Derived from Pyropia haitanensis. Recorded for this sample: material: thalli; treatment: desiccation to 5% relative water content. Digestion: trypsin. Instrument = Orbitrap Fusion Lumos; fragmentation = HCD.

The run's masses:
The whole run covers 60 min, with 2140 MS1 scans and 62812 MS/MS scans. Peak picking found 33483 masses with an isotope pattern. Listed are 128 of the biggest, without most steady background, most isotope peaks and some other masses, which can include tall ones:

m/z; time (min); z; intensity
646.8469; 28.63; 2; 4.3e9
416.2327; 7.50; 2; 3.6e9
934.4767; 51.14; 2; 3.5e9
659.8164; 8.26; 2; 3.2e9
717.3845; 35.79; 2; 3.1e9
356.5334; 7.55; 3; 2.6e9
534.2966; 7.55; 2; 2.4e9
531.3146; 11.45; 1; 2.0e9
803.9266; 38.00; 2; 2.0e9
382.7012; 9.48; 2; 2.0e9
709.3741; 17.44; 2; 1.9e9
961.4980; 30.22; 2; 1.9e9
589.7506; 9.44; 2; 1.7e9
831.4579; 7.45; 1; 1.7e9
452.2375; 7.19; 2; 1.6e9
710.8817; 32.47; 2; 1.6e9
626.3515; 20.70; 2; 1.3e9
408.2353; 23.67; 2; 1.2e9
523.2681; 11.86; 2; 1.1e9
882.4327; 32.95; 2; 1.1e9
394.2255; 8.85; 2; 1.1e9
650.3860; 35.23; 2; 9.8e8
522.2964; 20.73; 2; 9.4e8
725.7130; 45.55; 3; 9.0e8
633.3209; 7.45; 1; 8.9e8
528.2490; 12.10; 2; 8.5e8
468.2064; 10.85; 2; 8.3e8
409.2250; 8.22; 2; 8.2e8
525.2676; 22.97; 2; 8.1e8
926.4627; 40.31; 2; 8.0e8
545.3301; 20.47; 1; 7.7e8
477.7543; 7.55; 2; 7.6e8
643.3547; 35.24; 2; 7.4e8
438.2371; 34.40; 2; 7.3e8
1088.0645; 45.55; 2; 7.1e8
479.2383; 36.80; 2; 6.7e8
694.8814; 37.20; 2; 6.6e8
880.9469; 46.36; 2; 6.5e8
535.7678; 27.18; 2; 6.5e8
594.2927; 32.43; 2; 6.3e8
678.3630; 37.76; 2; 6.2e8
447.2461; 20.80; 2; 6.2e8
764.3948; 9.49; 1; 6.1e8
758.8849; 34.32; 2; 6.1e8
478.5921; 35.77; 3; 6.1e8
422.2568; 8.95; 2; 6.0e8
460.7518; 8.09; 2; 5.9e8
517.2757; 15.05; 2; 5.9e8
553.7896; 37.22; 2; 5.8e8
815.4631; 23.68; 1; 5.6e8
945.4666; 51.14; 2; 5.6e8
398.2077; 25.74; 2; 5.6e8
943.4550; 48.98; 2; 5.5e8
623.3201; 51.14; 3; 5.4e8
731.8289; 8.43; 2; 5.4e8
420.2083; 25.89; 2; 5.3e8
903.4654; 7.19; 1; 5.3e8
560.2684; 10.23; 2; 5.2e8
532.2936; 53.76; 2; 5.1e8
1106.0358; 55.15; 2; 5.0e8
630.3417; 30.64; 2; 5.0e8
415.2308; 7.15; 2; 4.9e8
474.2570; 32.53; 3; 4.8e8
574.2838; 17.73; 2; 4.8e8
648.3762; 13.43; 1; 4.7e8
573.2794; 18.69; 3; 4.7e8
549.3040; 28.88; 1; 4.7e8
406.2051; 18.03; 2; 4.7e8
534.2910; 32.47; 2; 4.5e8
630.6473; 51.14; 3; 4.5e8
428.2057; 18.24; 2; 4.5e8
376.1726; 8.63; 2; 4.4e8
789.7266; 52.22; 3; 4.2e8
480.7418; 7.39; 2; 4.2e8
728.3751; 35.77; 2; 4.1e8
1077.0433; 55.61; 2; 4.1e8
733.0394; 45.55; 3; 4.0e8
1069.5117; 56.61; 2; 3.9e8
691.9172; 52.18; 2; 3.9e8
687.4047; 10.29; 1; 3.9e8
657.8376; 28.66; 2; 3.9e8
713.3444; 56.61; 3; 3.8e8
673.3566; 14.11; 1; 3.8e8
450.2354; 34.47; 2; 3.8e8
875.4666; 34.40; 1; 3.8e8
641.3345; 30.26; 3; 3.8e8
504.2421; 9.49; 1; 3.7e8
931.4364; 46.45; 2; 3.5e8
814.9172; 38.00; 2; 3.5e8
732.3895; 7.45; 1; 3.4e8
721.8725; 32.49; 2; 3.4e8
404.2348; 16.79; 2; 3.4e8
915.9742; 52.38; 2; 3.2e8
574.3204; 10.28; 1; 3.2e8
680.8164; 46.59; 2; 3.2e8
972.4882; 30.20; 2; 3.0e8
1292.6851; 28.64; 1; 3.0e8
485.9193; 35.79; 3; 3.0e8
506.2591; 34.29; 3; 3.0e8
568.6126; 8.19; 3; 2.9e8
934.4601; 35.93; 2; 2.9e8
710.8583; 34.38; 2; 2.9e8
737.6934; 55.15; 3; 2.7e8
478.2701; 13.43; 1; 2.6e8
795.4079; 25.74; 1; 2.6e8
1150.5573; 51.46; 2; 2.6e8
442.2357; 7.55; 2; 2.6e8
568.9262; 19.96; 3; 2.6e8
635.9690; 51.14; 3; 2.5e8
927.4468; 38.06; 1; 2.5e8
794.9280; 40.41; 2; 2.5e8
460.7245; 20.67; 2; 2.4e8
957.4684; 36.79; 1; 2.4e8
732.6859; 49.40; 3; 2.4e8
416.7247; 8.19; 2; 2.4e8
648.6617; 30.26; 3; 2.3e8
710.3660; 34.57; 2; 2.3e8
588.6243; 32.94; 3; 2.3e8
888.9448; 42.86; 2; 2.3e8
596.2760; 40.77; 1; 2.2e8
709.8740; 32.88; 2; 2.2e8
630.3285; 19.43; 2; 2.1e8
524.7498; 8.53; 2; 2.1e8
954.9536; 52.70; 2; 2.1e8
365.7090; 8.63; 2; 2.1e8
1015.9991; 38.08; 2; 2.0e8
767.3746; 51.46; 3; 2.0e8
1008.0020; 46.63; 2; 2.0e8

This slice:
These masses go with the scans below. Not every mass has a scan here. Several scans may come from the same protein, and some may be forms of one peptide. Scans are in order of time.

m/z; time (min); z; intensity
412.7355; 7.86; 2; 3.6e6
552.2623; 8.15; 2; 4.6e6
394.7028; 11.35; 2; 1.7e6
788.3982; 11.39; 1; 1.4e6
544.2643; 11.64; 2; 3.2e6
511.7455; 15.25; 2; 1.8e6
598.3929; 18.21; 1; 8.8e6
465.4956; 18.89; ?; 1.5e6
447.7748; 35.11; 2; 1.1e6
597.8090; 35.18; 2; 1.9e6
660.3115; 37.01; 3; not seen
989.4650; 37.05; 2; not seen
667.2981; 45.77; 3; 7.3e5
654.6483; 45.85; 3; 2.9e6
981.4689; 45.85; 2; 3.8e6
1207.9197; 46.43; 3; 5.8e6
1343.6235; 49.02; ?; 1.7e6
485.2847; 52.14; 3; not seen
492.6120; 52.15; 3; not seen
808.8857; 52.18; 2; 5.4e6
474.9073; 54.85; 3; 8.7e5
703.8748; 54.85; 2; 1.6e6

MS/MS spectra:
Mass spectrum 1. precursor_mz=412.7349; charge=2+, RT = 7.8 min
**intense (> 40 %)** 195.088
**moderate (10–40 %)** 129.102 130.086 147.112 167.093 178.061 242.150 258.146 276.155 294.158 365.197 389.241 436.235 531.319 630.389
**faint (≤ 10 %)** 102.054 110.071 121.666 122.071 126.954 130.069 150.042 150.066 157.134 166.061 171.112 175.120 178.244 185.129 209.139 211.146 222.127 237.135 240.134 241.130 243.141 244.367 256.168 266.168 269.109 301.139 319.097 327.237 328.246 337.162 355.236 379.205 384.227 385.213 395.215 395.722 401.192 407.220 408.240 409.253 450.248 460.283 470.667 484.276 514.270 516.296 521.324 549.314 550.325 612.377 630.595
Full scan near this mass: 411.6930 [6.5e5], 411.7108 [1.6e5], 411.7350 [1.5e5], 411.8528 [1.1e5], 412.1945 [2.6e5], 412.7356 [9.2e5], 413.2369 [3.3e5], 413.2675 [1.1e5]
Possible sequences:
1. GHVAALEK (prob. 99%)
Protein: Uncharacterized protein (I4F81_002140, A0ACC3BNJ6, Pyropia yezoensis)
Fragment ions: 102.054 [Imm-E], 110.071 [Imm-H], 129.102 [y1-H2O], 130.086 [y1-NH3], 147.112 [y1], 157.134 [int(AL-CO)], 167.093 [a2], 171.112 [int(VA)], 185.129 [int(AL)], 195.088 [b2], 222.127 [y4-NH3^2], 237.135 [int(HV)], 242.150 [int(VAA)], 256.168 [int(AAL)], 258.146 [y2-H2O], 266.168 [y5^2], 276.155 [y2], 294.158 [b3], 355.236 [int(VAAL)], 365.197 [b4], 384.227 [y7^2], 385.213 [int(AALE)], 389.241 [y3], 408.240 [a5], 436.235 [b5], 460.283 [y4], 521.324 [a6], 531.319 [y5], 549.314 [b6], 612.377 [y6-H2O], 630.389 [y6]

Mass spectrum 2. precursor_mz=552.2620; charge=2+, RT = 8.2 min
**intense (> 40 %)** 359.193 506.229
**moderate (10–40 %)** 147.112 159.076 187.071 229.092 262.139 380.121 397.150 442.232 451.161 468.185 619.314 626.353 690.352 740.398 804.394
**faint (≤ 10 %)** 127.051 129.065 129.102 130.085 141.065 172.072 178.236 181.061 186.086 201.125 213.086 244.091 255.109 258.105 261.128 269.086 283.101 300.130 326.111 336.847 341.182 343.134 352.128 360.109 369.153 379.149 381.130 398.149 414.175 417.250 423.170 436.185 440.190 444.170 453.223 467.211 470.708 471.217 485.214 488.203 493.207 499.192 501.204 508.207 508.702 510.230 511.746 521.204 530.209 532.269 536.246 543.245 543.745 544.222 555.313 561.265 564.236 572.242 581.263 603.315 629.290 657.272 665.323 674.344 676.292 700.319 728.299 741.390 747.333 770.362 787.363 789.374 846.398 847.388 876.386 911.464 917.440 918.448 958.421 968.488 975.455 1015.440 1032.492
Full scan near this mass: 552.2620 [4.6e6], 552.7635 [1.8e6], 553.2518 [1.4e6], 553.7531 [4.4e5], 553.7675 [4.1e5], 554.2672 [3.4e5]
Possible sequences:
1. AGGNNAIM(ox)PDK (prob. 99%)
Protein: Cytochrome c6 (petJ, M9PRP8, Pyropia haitanensis)
Fragment ions: 129.065 [b2], 129.102 [y1-H2O], 130.085 [y1-NH3], 147.112 [y1], 172.072 [int(GN)], 186.086 [b3], 213.086 [int(PD)], 229.092 [int(NN)], 261.128 [int(IM(ox))], 262.139 [y2], 283.101 [b4-NH3], 300.130 [b4], 341.182 [y3-H2O], 343.134 [int(GGNN)], 359.193 [y3], 397.150 [b5-NH3], 414.175 [b5], 442.232 [y4-CH4SO], 468.185 [b6-NH3], 485.214 [b6], 506.229 [y4], 543.745 [precursor-NH3^2], 555.313 [y5-CH4SO], 581.263 [b7-NH3], 619.314 [y5], 626.353 [y6-CH4SO], 690.352 [y6], 728.299 [b8-NH3], 740.398 [y7-CH4SO], 787.363 [y7-NH3], 804.394 [y7], 911.464 [y9-CH4SO], 918.448 [y8], 958.421 [y9-NH3], 975.455 [y9], 1015.440 [y10-NH3], 1032.492 [y10]

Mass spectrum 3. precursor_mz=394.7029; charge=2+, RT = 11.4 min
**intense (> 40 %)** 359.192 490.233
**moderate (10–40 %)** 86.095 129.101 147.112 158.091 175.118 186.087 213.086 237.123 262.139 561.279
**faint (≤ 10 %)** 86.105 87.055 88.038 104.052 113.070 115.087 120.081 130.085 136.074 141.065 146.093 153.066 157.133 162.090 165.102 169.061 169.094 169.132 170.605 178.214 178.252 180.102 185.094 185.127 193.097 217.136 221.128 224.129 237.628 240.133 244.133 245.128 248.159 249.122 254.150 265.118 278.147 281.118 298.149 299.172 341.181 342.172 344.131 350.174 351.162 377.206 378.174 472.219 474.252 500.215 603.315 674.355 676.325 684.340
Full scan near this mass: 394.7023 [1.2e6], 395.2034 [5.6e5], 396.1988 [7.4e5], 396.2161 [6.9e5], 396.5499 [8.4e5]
Against scan 2, this peptide measures about 315.12 Da lighter. Shared peaks include scan 2's y1, y2 and y3. Shifted by that mass: scan 2's y8 to 603.315 (y5 here).
Possible sequences:
1. NAIMPDK (prob. 99%)
Protein: Cytochrome c6 (petJ, M9PRP8, Pyropia haitanensis)
Fragment ions: 86.095 [Imm-L/I], 87.055 [a1], 88.038 [Imm-D], 104.052 [Imm-M], 129.101 [y1-H2O], 130.085 [y1-NH3], 147.112 [y1], 157.133 [int(AI-CO)], 158.091 [a2], 169.061 [b2-NH3], 185.127 [int(AI)], 186.087 [b2], 213.086 [int(PD)], 244.133 [y2-H2O], 262.139 [y2], 299.172 [b3], 341.181 [y3-H2O], 359.192 [y3], 472.219 [y4-H2O], 490.233 [y4], 603.315 [y5], 674.355 [y6]

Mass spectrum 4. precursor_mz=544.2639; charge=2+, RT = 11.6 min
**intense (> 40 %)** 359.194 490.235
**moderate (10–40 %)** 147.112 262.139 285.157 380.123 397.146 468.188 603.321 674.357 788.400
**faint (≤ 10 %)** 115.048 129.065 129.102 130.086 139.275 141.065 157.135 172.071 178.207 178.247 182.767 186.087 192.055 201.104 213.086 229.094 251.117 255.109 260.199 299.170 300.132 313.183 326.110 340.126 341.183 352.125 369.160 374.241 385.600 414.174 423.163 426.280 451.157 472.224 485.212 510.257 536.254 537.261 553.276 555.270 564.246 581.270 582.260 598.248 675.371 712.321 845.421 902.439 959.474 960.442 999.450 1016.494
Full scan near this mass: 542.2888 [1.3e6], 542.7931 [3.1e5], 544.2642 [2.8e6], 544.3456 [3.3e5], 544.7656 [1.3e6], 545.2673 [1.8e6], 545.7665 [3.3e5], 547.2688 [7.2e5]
Relative to scan 2, this peptide measures about 16.00 Da lighter. Recurring here: that scan's b2, b3, b4, b5, b6, y1, y2 and y3. Moved by the same mass: that scan's y4 to 490.235, y5 to 603.321, y6 to 674.357, y7 to 788.400, y8 to 902.439.
Possible sequences:
1. AGGNNAIMPDK (prob. 99%)
Protein: Cytochrome c6 (petJ, M9PRP8, Pyropia haitanensis)
Fragment ions: 129.065 [b2], 129.102 [y1-H2O], 130.086 [y1-NH3], 147.112 [y1], 172.071 [int(GN)], 186.087 [b3], 213.086 [int(PD)], 229.094 [int(NN)], 262.139 [y2], 299.170 [int(NAI)], 300.132 [b4], 341.183 [y3-H2O], 359.194 [y3], 397.146 [b5-NH3], 414.174 [b5], 468.188 [b6-NH3], 472.224 [y4-H2O], 485.212 [b6], 490.235 [y4], 581.270 [b7-NH3], 603.321 [y5], 674.357 [y6], 712.321 [b8-NH3], 788.400 [y7], 902.439 [y8], 959.474 [y9], 999.450 [y10-NH3], 1016.494 [y10]

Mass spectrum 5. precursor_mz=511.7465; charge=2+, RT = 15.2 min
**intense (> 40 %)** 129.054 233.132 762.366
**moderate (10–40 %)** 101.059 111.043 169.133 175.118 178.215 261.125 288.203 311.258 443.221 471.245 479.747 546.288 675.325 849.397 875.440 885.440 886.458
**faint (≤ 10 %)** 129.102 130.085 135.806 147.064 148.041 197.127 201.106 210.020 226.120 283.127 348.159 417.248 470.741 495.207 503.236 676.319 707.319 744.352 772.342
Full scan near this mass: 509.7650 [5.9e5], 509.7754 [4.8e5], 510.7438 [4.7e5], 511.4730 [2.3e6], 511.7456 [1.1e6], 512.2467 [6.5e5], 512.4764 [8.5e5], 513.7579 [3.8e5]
Possible sequences:
1. M(ox)LSEEELR (prob. 99%)
Protein: Uncharacterized protein (I4F81_004576, A0ACC3BVU0, Pyropia yezoensis)
Fragment ions: 175.118 [y1], 197.127 [b2-CH4SO], 233.132 [a2], 261.125 [b2], 288.203 [y2], 348.159 [b3], 417.248 [y3], 479.747 [precursor-CH4SO^2], 503.236 [precursor-NH3^2], 546.288 [y4], 675.325 [y5], 744.352 [y6-H2O], 762.366 [y6], 875.440 [y7]

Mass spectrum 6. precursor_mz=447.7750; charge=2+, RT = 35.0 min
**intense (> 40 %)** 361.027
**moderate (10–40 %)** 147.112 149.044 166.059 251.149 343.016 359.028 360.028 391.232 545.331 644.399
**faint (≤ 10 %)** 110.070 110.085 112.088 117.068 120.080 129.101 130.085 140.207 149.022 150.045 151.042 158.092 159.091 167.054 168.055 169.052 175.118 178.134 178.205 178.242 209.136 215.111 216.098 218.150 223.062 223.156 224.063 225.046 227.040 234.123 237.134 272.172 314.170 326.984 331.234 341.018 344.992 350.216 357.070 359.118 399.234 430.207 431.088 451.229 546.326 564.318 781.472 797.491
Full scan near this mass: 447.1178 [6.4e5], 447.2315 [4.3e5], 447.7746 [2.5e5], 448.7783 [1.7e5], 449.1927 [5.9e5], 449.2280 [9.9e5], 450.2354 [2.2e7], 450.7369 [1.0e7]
Possible sequences:
1. IHVVDLAK (prob. 99%)
Protein: Uncharacterized protein (I4F81_002140, A0ACC3BNJ6, Pyropia yezoensis)
Fragment ions: 110.070 [Imm-H], 129.101 [y1-H2O], 130.085 [y1-NH3], 147.112 [y1], 218.150 [y2], 223.156 [a2], 251.149 [b2], 314.170 [int(VVD)], 331.234 [y3], 350.216 [b3], 391.232 [y7^2], 451.229 [int(HVVD)], 545.331 [y5], 564.318 [b5], 644.399 [y6], 781.472 [y7]

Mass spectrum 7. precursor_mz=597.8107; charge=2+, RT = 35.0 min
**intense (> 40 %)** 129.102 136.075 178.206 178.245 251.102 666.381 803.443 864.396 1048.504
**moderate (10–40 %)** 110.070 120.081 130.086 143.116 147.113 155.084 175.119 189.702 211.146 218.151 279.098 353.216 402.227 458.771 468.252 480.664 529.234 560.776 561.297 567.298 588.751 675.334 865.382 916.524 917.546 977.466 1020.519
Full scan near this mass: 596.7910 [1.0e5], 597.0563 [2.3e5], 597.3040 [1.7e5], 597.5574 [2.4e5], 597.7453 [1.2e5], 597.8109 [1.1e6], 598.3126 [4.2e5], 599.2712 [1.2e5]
Against scan 6, this peptide measures about 300.07 Da heavier. Shared peaks include scan 6's y1 and y2. Shifted by that mass: that scan's b5 to 864.396 (b7 here).
Possible sequences:
1. DYIHVVDLAK, carrying a sodium ion in place of a proton (+21.982 Da) at an undetermined site (prob. 90%)
Protein: Uncharacterized protein (I4F81_002140, A0ACC3BNJ6, Pyropia yezoensis)
Fragment ions: 110.070 [Imm-H], 129.102 [y1-H2O], 130.086 [y1-NH3], 136.075 [Imm-Y], 147.113 [y1], 218.151 [y2], 251.102 [a2], 279.098 [b2], 402.227 [y7^2], 458.771 [y8^2], 468.252 [y4], 529.234 [b4], 666.381 [y6], 803.443 [y7], 864.396 [b7], 916.524 [y8], 977.466 [b8], 1020.519 [a9], 1048.504 [b9]

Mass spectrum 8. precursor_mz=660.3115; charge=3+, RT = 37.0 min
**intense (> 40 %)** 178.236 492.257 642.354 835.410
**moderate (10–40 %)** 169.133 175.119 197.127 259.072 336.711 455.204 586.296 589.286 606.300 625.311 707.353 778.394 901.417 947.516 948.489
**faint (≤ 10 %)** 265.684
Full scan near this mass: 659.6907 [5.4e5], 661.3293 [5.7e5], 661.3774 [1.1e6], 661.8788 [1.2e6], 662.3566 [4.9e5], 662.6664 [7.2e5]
Possible sequences:
1. EM(ox)PVLEDAEIGATNPYGR isolated at M+1 (prob. 90%)
Protein: Uncharacterized protein (I4F81_002140, A0ACC3BNJ6, Pyropia yezoensis)
Fragment ions: 169.133 [int(PV-CO)], 175.119 [y1], 197.127 [int(PV)], 259.072 [b2-H2O], 455.204 [b4-H2O], 492.257 [y4], 586.296 [b5], 606.300 [y5], 707.353 [y6], 778.394 [y7], 835.410 [y8], 948.489 [y9]

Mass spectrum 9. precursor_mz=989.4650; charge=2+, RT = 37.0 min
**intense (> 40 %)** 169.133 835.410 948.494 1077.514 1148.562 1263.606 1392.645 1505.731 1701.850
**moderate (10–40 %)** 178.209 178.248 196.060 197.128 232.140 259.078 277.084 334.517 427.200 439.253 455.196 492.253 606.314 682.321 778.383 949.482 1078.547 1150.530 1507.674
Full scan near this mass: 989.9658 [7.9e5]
Possible sequences:
1. EM(ox)PVLEDAEIGATNPYGR (prob. 99%)
Protein: Uncharacterized protein (I4F81_002140, A0ACC3BNJ6, Pyropia yezoensis)
Fragment ions: 169.133 [int(PV-CO)], 197.128 [int(PV)], 232.140 [y2], 259.078 [b2-H2O], 277.084 [b2], 439.253 [int(PVLE)], 455.196 [b4-H2O], 492.253 [y4], 778.383 [y7], 835.410 [y8], 948.494 [y9], 1077.514 [y10], 1148.562 [y11], 1263.606 [y12], 1392.645 [y13], 1505.731 [y14], 1701.850 [y16]

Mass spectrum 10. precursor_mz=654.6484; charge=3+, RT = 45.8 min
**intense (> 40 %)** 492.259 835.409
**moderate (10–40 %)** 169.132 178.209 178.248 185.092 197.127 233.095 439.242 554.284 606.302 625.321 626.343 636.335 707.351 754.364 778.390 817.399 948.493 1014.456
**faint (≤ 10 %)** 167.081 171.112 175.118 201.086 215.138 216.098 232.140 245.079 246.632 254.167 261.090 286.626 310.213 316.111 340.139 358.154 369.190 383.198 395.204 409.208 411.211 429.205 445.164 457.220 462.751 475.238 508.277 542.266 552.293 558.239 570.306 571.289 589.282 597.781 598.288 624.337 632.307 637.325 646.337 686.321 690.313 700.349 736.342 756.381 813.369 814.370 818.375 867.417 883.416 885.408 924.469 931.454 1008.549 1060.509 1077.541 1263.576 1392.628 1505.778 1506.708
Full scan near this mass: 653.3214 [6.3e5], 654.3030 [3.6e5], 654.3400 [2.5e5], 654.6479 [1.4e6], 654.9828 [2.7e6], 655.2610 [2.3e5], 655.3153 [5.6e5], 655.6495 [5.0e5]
Compared with scan 9, the neutral mass is about 15.99 Da lighter. The peaks in common include scan 9's y2, y4, y7, y8, y9 and y13. Moved by the same mass: that scan's b2 to 261.090.
Possible sequences:
1. EMPVLEDAEIGATNPYGR (prob. 99%)
Protein: Uncharacterized protein (I4F81_002140, A0ACC3BNJ6, Pyropia yezoensis)
Fragment ions: 169.132 [int(PV-CO)], 171.112 [int(IG)], 175.118 [y1], 197.127 [int(PV)], 201.086 [int(AE)], 216.098 [int(TN)], 232.140 [y2], 233.095 [a2], 245.079 [int(ED)], 246.632 [y4^2], 261.090 [b2], 310.213 [int(PVL)], 340.139 [b3-H2O], 395.204 [y3], 409.208 [y8-H2O^2], 457.220 [b4], 475.238 [y4-NH3], 492.259 [y4], 552.293 [b5-H2O], 554.284 [int(PVLED)], 570.306 [b5], 589.282 [y5-NH3], 606.302 [y5], 625.321 [int(PVLEDA)], 632.307 [y12^2], 690.313 [y6-NH3], 707.351 [y6], 778.390 [y7], 814.370 [b7], 817.399 [y8-H2O], 818.375 [y8-NH3], 835.409 [y8], 885.408 [b8], 931.454 [y9-NH3], 948.493 [y9], 1014.456 [b9], 1060.509 [y10-NH3], 1077.541 [y10], 1263.576 [y12], 1392.628 [y13]

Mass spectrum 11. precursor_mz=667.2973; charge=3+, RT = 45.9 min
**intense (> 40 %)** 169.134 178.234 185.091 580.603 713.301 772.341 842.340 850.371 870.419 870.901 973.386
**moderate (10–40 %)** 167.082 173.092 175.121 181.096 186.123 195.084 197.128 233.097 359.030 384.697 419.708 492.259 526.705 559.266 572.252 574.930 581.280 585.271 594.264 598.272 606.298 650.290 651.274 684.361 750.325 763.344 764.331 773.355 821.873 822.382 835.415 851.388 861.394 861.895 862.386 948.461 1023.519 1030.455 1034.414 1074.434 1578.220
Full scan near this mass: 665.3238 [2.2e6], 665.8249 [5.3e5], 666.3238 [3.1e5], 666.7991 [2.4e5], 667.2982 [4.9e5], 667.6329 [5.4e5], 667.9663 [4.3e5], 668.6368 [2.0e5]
Possible sequences:
1. EMPVLEDAEIGATNPYGR, carrying a calcium ion in place of two protons (+37.947 Da) at an undetermined site (prob. 40%)
2. something else (prob. 60%)
Protein: Uncharacterized protein (I4F81_002140, A0ACC3BNJ6, Pyropia yezoensis), if the peptide is right
Fragment ions: 175.121 [y1], 233.097 [a2], 492.259 [y4], 580.603 [y16^3], 606.298 [y5], 651.274 [y12^2], 763.344 [y14-H2O^2], 772.341 [y14^2], 821.873 [y15^2], 835.415 [y8], 861.394 [y16-H2O^2], 861.895 [y16-NH3^2]

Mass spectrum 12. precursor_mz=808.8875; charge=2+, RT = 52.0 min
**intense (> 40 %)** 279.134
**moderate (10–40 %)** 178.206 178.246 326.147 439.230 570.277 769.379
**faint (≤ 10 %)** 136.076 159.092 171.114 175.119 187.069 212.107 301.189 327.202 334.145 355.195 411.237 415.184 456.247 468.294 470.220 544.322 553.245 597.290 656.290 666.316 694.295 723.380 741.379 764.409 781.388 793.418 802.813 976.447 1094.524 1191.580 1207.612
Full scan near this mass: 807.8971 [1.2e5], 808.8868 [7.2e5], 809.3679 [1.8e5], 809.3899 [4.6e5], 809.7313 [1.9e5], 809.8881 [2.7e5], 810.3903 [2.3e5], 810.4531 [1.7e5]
Possible sequences:
1. IGEDPSGIPNNLMPY (prob. 99%)
Protein: Uncharacterized protein (I4F81_002140, A0ACC3BNJ6, Pyropia yezoensis)
Fragment ions: 136.076 [Imm-Y], 171.114 [b2], 279.134 [y2], 326.147 [int(PNN)], 415.184 [b4], 439.230 [int(IPNN)], 570.277 [int(PNNLM)], 656.290 [b7], 741.379 [a8], 769.379 [b8], 1094.524 [b11], 1207.612 [b12]

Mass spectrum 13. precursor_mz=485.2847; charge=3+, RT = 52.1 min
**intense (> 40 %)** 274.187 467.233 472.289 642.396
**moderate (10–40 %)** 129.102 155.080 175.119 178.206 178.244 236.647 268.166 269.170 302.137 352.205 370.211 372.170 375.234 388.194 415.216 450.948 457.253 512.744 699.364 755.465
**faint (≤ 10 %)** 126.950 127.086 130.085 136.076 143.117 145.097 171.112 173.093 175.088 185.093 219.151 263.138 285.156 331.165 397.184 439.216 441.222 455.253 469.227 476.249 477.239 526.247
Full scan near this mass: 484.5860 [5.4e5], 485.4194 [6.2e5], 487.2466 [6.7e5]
Possible sequences:
1. TAEIVNALGLPSLR (prob. 99%)
Protein: Uncharacterized protein (I4F81_004576, A0ACC3BVU0, Pyropia yezoensis)
Fragment ions: 143.117 [int(LG-CO)], 145.097 [a2], 155.080 [b2-H2O], 171.112 [int(LG)], 173.093 [b2], 175.119 [y1], 185.093 [int(PS)], 236.647 [y4^2], 268.166 [int(GLP)], 285.156 [int(VNA)], 302.137 [b3], 375.234 [y3], 415.216 [b4], 455.253 [y4-NH3], 472.289 [y4], 642.396 [y6], 699.364 [b7], 755.465 [y7]

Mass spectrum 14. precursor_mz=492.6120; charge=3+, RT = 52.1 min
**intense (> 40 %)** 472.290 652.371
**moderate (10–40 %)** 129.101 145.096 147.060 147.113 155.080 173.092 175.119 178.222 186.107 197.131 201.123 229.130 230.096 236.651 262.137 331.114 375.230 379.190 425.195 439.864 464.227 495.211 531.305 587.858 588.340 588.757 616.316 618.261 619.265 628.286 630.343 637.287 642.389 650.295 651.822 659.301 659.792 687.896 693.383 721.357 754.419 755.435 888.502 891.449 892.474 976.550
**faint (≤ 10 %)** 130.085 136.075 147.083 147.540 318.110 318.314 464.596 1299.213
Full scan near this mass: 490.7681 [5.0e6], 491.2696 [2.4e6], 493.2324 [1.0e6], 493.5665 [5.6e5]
Possible sequences: unknown

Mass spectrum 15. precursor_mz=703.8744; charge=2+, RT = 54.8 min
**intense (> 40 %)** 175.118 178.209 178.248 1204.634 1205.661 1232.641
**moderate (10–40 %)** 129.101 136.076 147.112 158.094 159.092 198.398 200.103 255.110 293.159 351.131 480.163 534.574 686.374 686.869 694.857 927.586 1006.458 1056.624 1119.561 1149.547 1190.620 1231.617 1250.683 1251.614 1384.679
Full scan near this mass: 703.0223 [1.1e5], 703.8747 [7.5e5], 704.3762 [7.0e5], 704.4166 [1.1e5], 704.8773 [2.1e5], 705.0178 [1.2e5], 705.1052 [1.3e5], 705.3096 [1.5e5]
Possible sequences:
1. AQEEWNILILR + a sodium ion in place of a proton (+21.982 Da) (site open) (prob. 90%)
Protein: Uncharacterized protein (I4F81_002140, A0ACC3BNJ6, Pyropia yezoensis)
Fragment ions: 158.094 [y1-NH3], 159.092 [Imm-W], 175.118 [y1], 200.103 [b2], 351.131 [b3], 480.163 [b4], 694.857 [precursor-H2O^2], 927.586 [y7], 1006.458 [b8], 1056.624 [y8], 1119.561 [b9], 1190.620 [y9-NH3], 1204.634 [a10], 1232.641 [b10]

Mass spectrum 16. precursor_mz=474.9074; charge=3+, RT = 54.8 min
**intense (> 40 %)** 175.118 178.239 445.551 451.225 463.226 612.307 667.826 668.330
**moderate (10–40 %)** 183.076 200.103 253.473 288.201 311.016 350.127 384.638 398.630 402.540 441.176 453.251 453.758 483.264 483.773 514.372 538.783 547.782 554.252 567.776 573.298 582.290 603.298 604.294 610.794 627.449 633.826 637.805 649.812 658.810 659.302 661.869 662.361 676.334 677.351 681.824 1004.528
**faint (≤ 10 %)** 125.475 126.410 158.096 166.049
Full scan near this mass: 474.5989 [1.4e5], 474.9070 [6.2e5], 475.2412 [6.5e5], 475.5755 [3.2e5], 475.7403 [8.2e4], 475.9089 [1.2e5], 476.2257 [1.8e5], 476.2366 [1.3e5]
Possible sequences:
1. AQEEWNILILR plus a calcium ion in place of two protons (+37.947 Da), site not determined (prob. 90%)
Protein: Uncharacterized protein (I4F81_002140, A0ACC3BNJ6, Pyropia yezoensis)
Fragment ions: 175.118 [y1], 183.076 [b2-NH3], 200.103 [b2], 288.201 [y2], 451.225 [y10^3], 514.372 [y4], 538.783 [y8-H2O^2], 547.782 [y8^2], 603.298 [y9-H2O^2], 612.307 [y9^2], 627.449 [y5], 667.826 [y10-NH3^2], 668.330 [y10-NH3^2 13C], 676.334 [y10^2]

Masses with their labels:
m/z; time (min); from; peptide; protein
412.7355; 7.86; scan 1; GHVAALEK; Uncharacterized protein (A0ACC3BNJ6)
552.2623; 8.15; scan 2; AGGNNAIM(ox)PDK; petJ
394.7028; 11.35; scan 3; NAIMPDK; petJ
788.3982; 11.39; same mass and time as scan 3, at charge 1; NAIMPDK; petJ
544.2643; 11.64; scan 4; AGGNNAIMPDK; petJ
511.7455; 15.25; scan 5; M(ox)LSEEELR; Uncharacterized protein (A0ACC3BVU0)
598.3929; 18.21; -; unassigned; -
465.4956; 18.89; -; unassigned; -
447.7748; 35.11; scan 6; IHVVDLAK; Uncharacterized protein (A0ACC3BNJ6)
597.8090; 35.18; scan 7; DYIHVVDLAK with a sodium ion in place of a proton (+21.982 Da); the site is not settled; Uncharacterized protein (A0ACC3BNJ6)
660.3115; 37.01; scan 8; EM(ox)PVLEDAEIGATNPYGR isolated at M+1; Uncharacterized protein (A0ACC3BNJ6)
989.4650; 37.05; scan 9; EM(ox)PVLEDAEIGATNPYGR; Uncharacterized protein (A0ACC3BNJ6)
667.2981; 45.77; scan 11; EMPVLEDAEIGATNPYGR, carrying a calcium ion in place of two protons (+37.947 Da) at an undetermined site (only a guess); Uncharacterized protein (A0ACC3BNJ6), if the peptide is right
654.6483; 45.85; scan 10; EMPVLEDAEIGATNPYGR; Uncharacterized protein (A0ACC3BNJ6)
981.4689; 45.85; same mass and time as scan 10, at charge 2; EMPVLEDAEIGATNPYGR; Uncharacterized protein (A0ACC3BNJ6)
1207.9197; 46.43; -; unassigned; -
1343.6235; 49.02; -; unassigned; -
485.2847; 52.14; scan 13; TAEIVNALGLPSLR; Uncharacterized protein (A0ACC3BVU0)
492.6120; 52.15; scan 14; unassigned; -
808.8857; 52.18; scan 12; IGEDPSGIPNNLMPY; Uncharacterized protein (A0ACC3BNJ6)
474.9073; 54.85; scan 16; AQEEWNILILR + a calcium ion in place of two protons (+37.947 Da) (site open); Uncharacterized protein (A0ACC3BNJ6)
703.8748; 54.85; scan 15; AQEEWNILILR with a sodium ion in place of a proton (+21.982 Da) (unlocalised); Uncharacterized protein (A0ACC3BNJ6)

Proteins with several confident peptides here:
- Scans 1, 6, 7, 8, 9, 10, 12, 15 and 16: 6 peptides of Uncharacterized protein (I4F81_002140, A0ACC3BNJ6, Pyropia yezoensis). These scans cover residues 140-157, 172-182, 195-209 and 238-255 of its 346 residues. Scan 11 may belong here too.
- Scans 2, 3 and 4: 2 peptides of Cytochrome c6 (petJ, M9PRP8, Pyropia haitanensis). These scans cover residues 44-54 of its 110 residues.
- Scans 5 and 13: 2 peptides of Uncharacterized protein (I4F81_004576, A0ACC3BVU0, Pyropia yezoensis). These scans cover residues 110-117 and 136-149 of its 180 residues.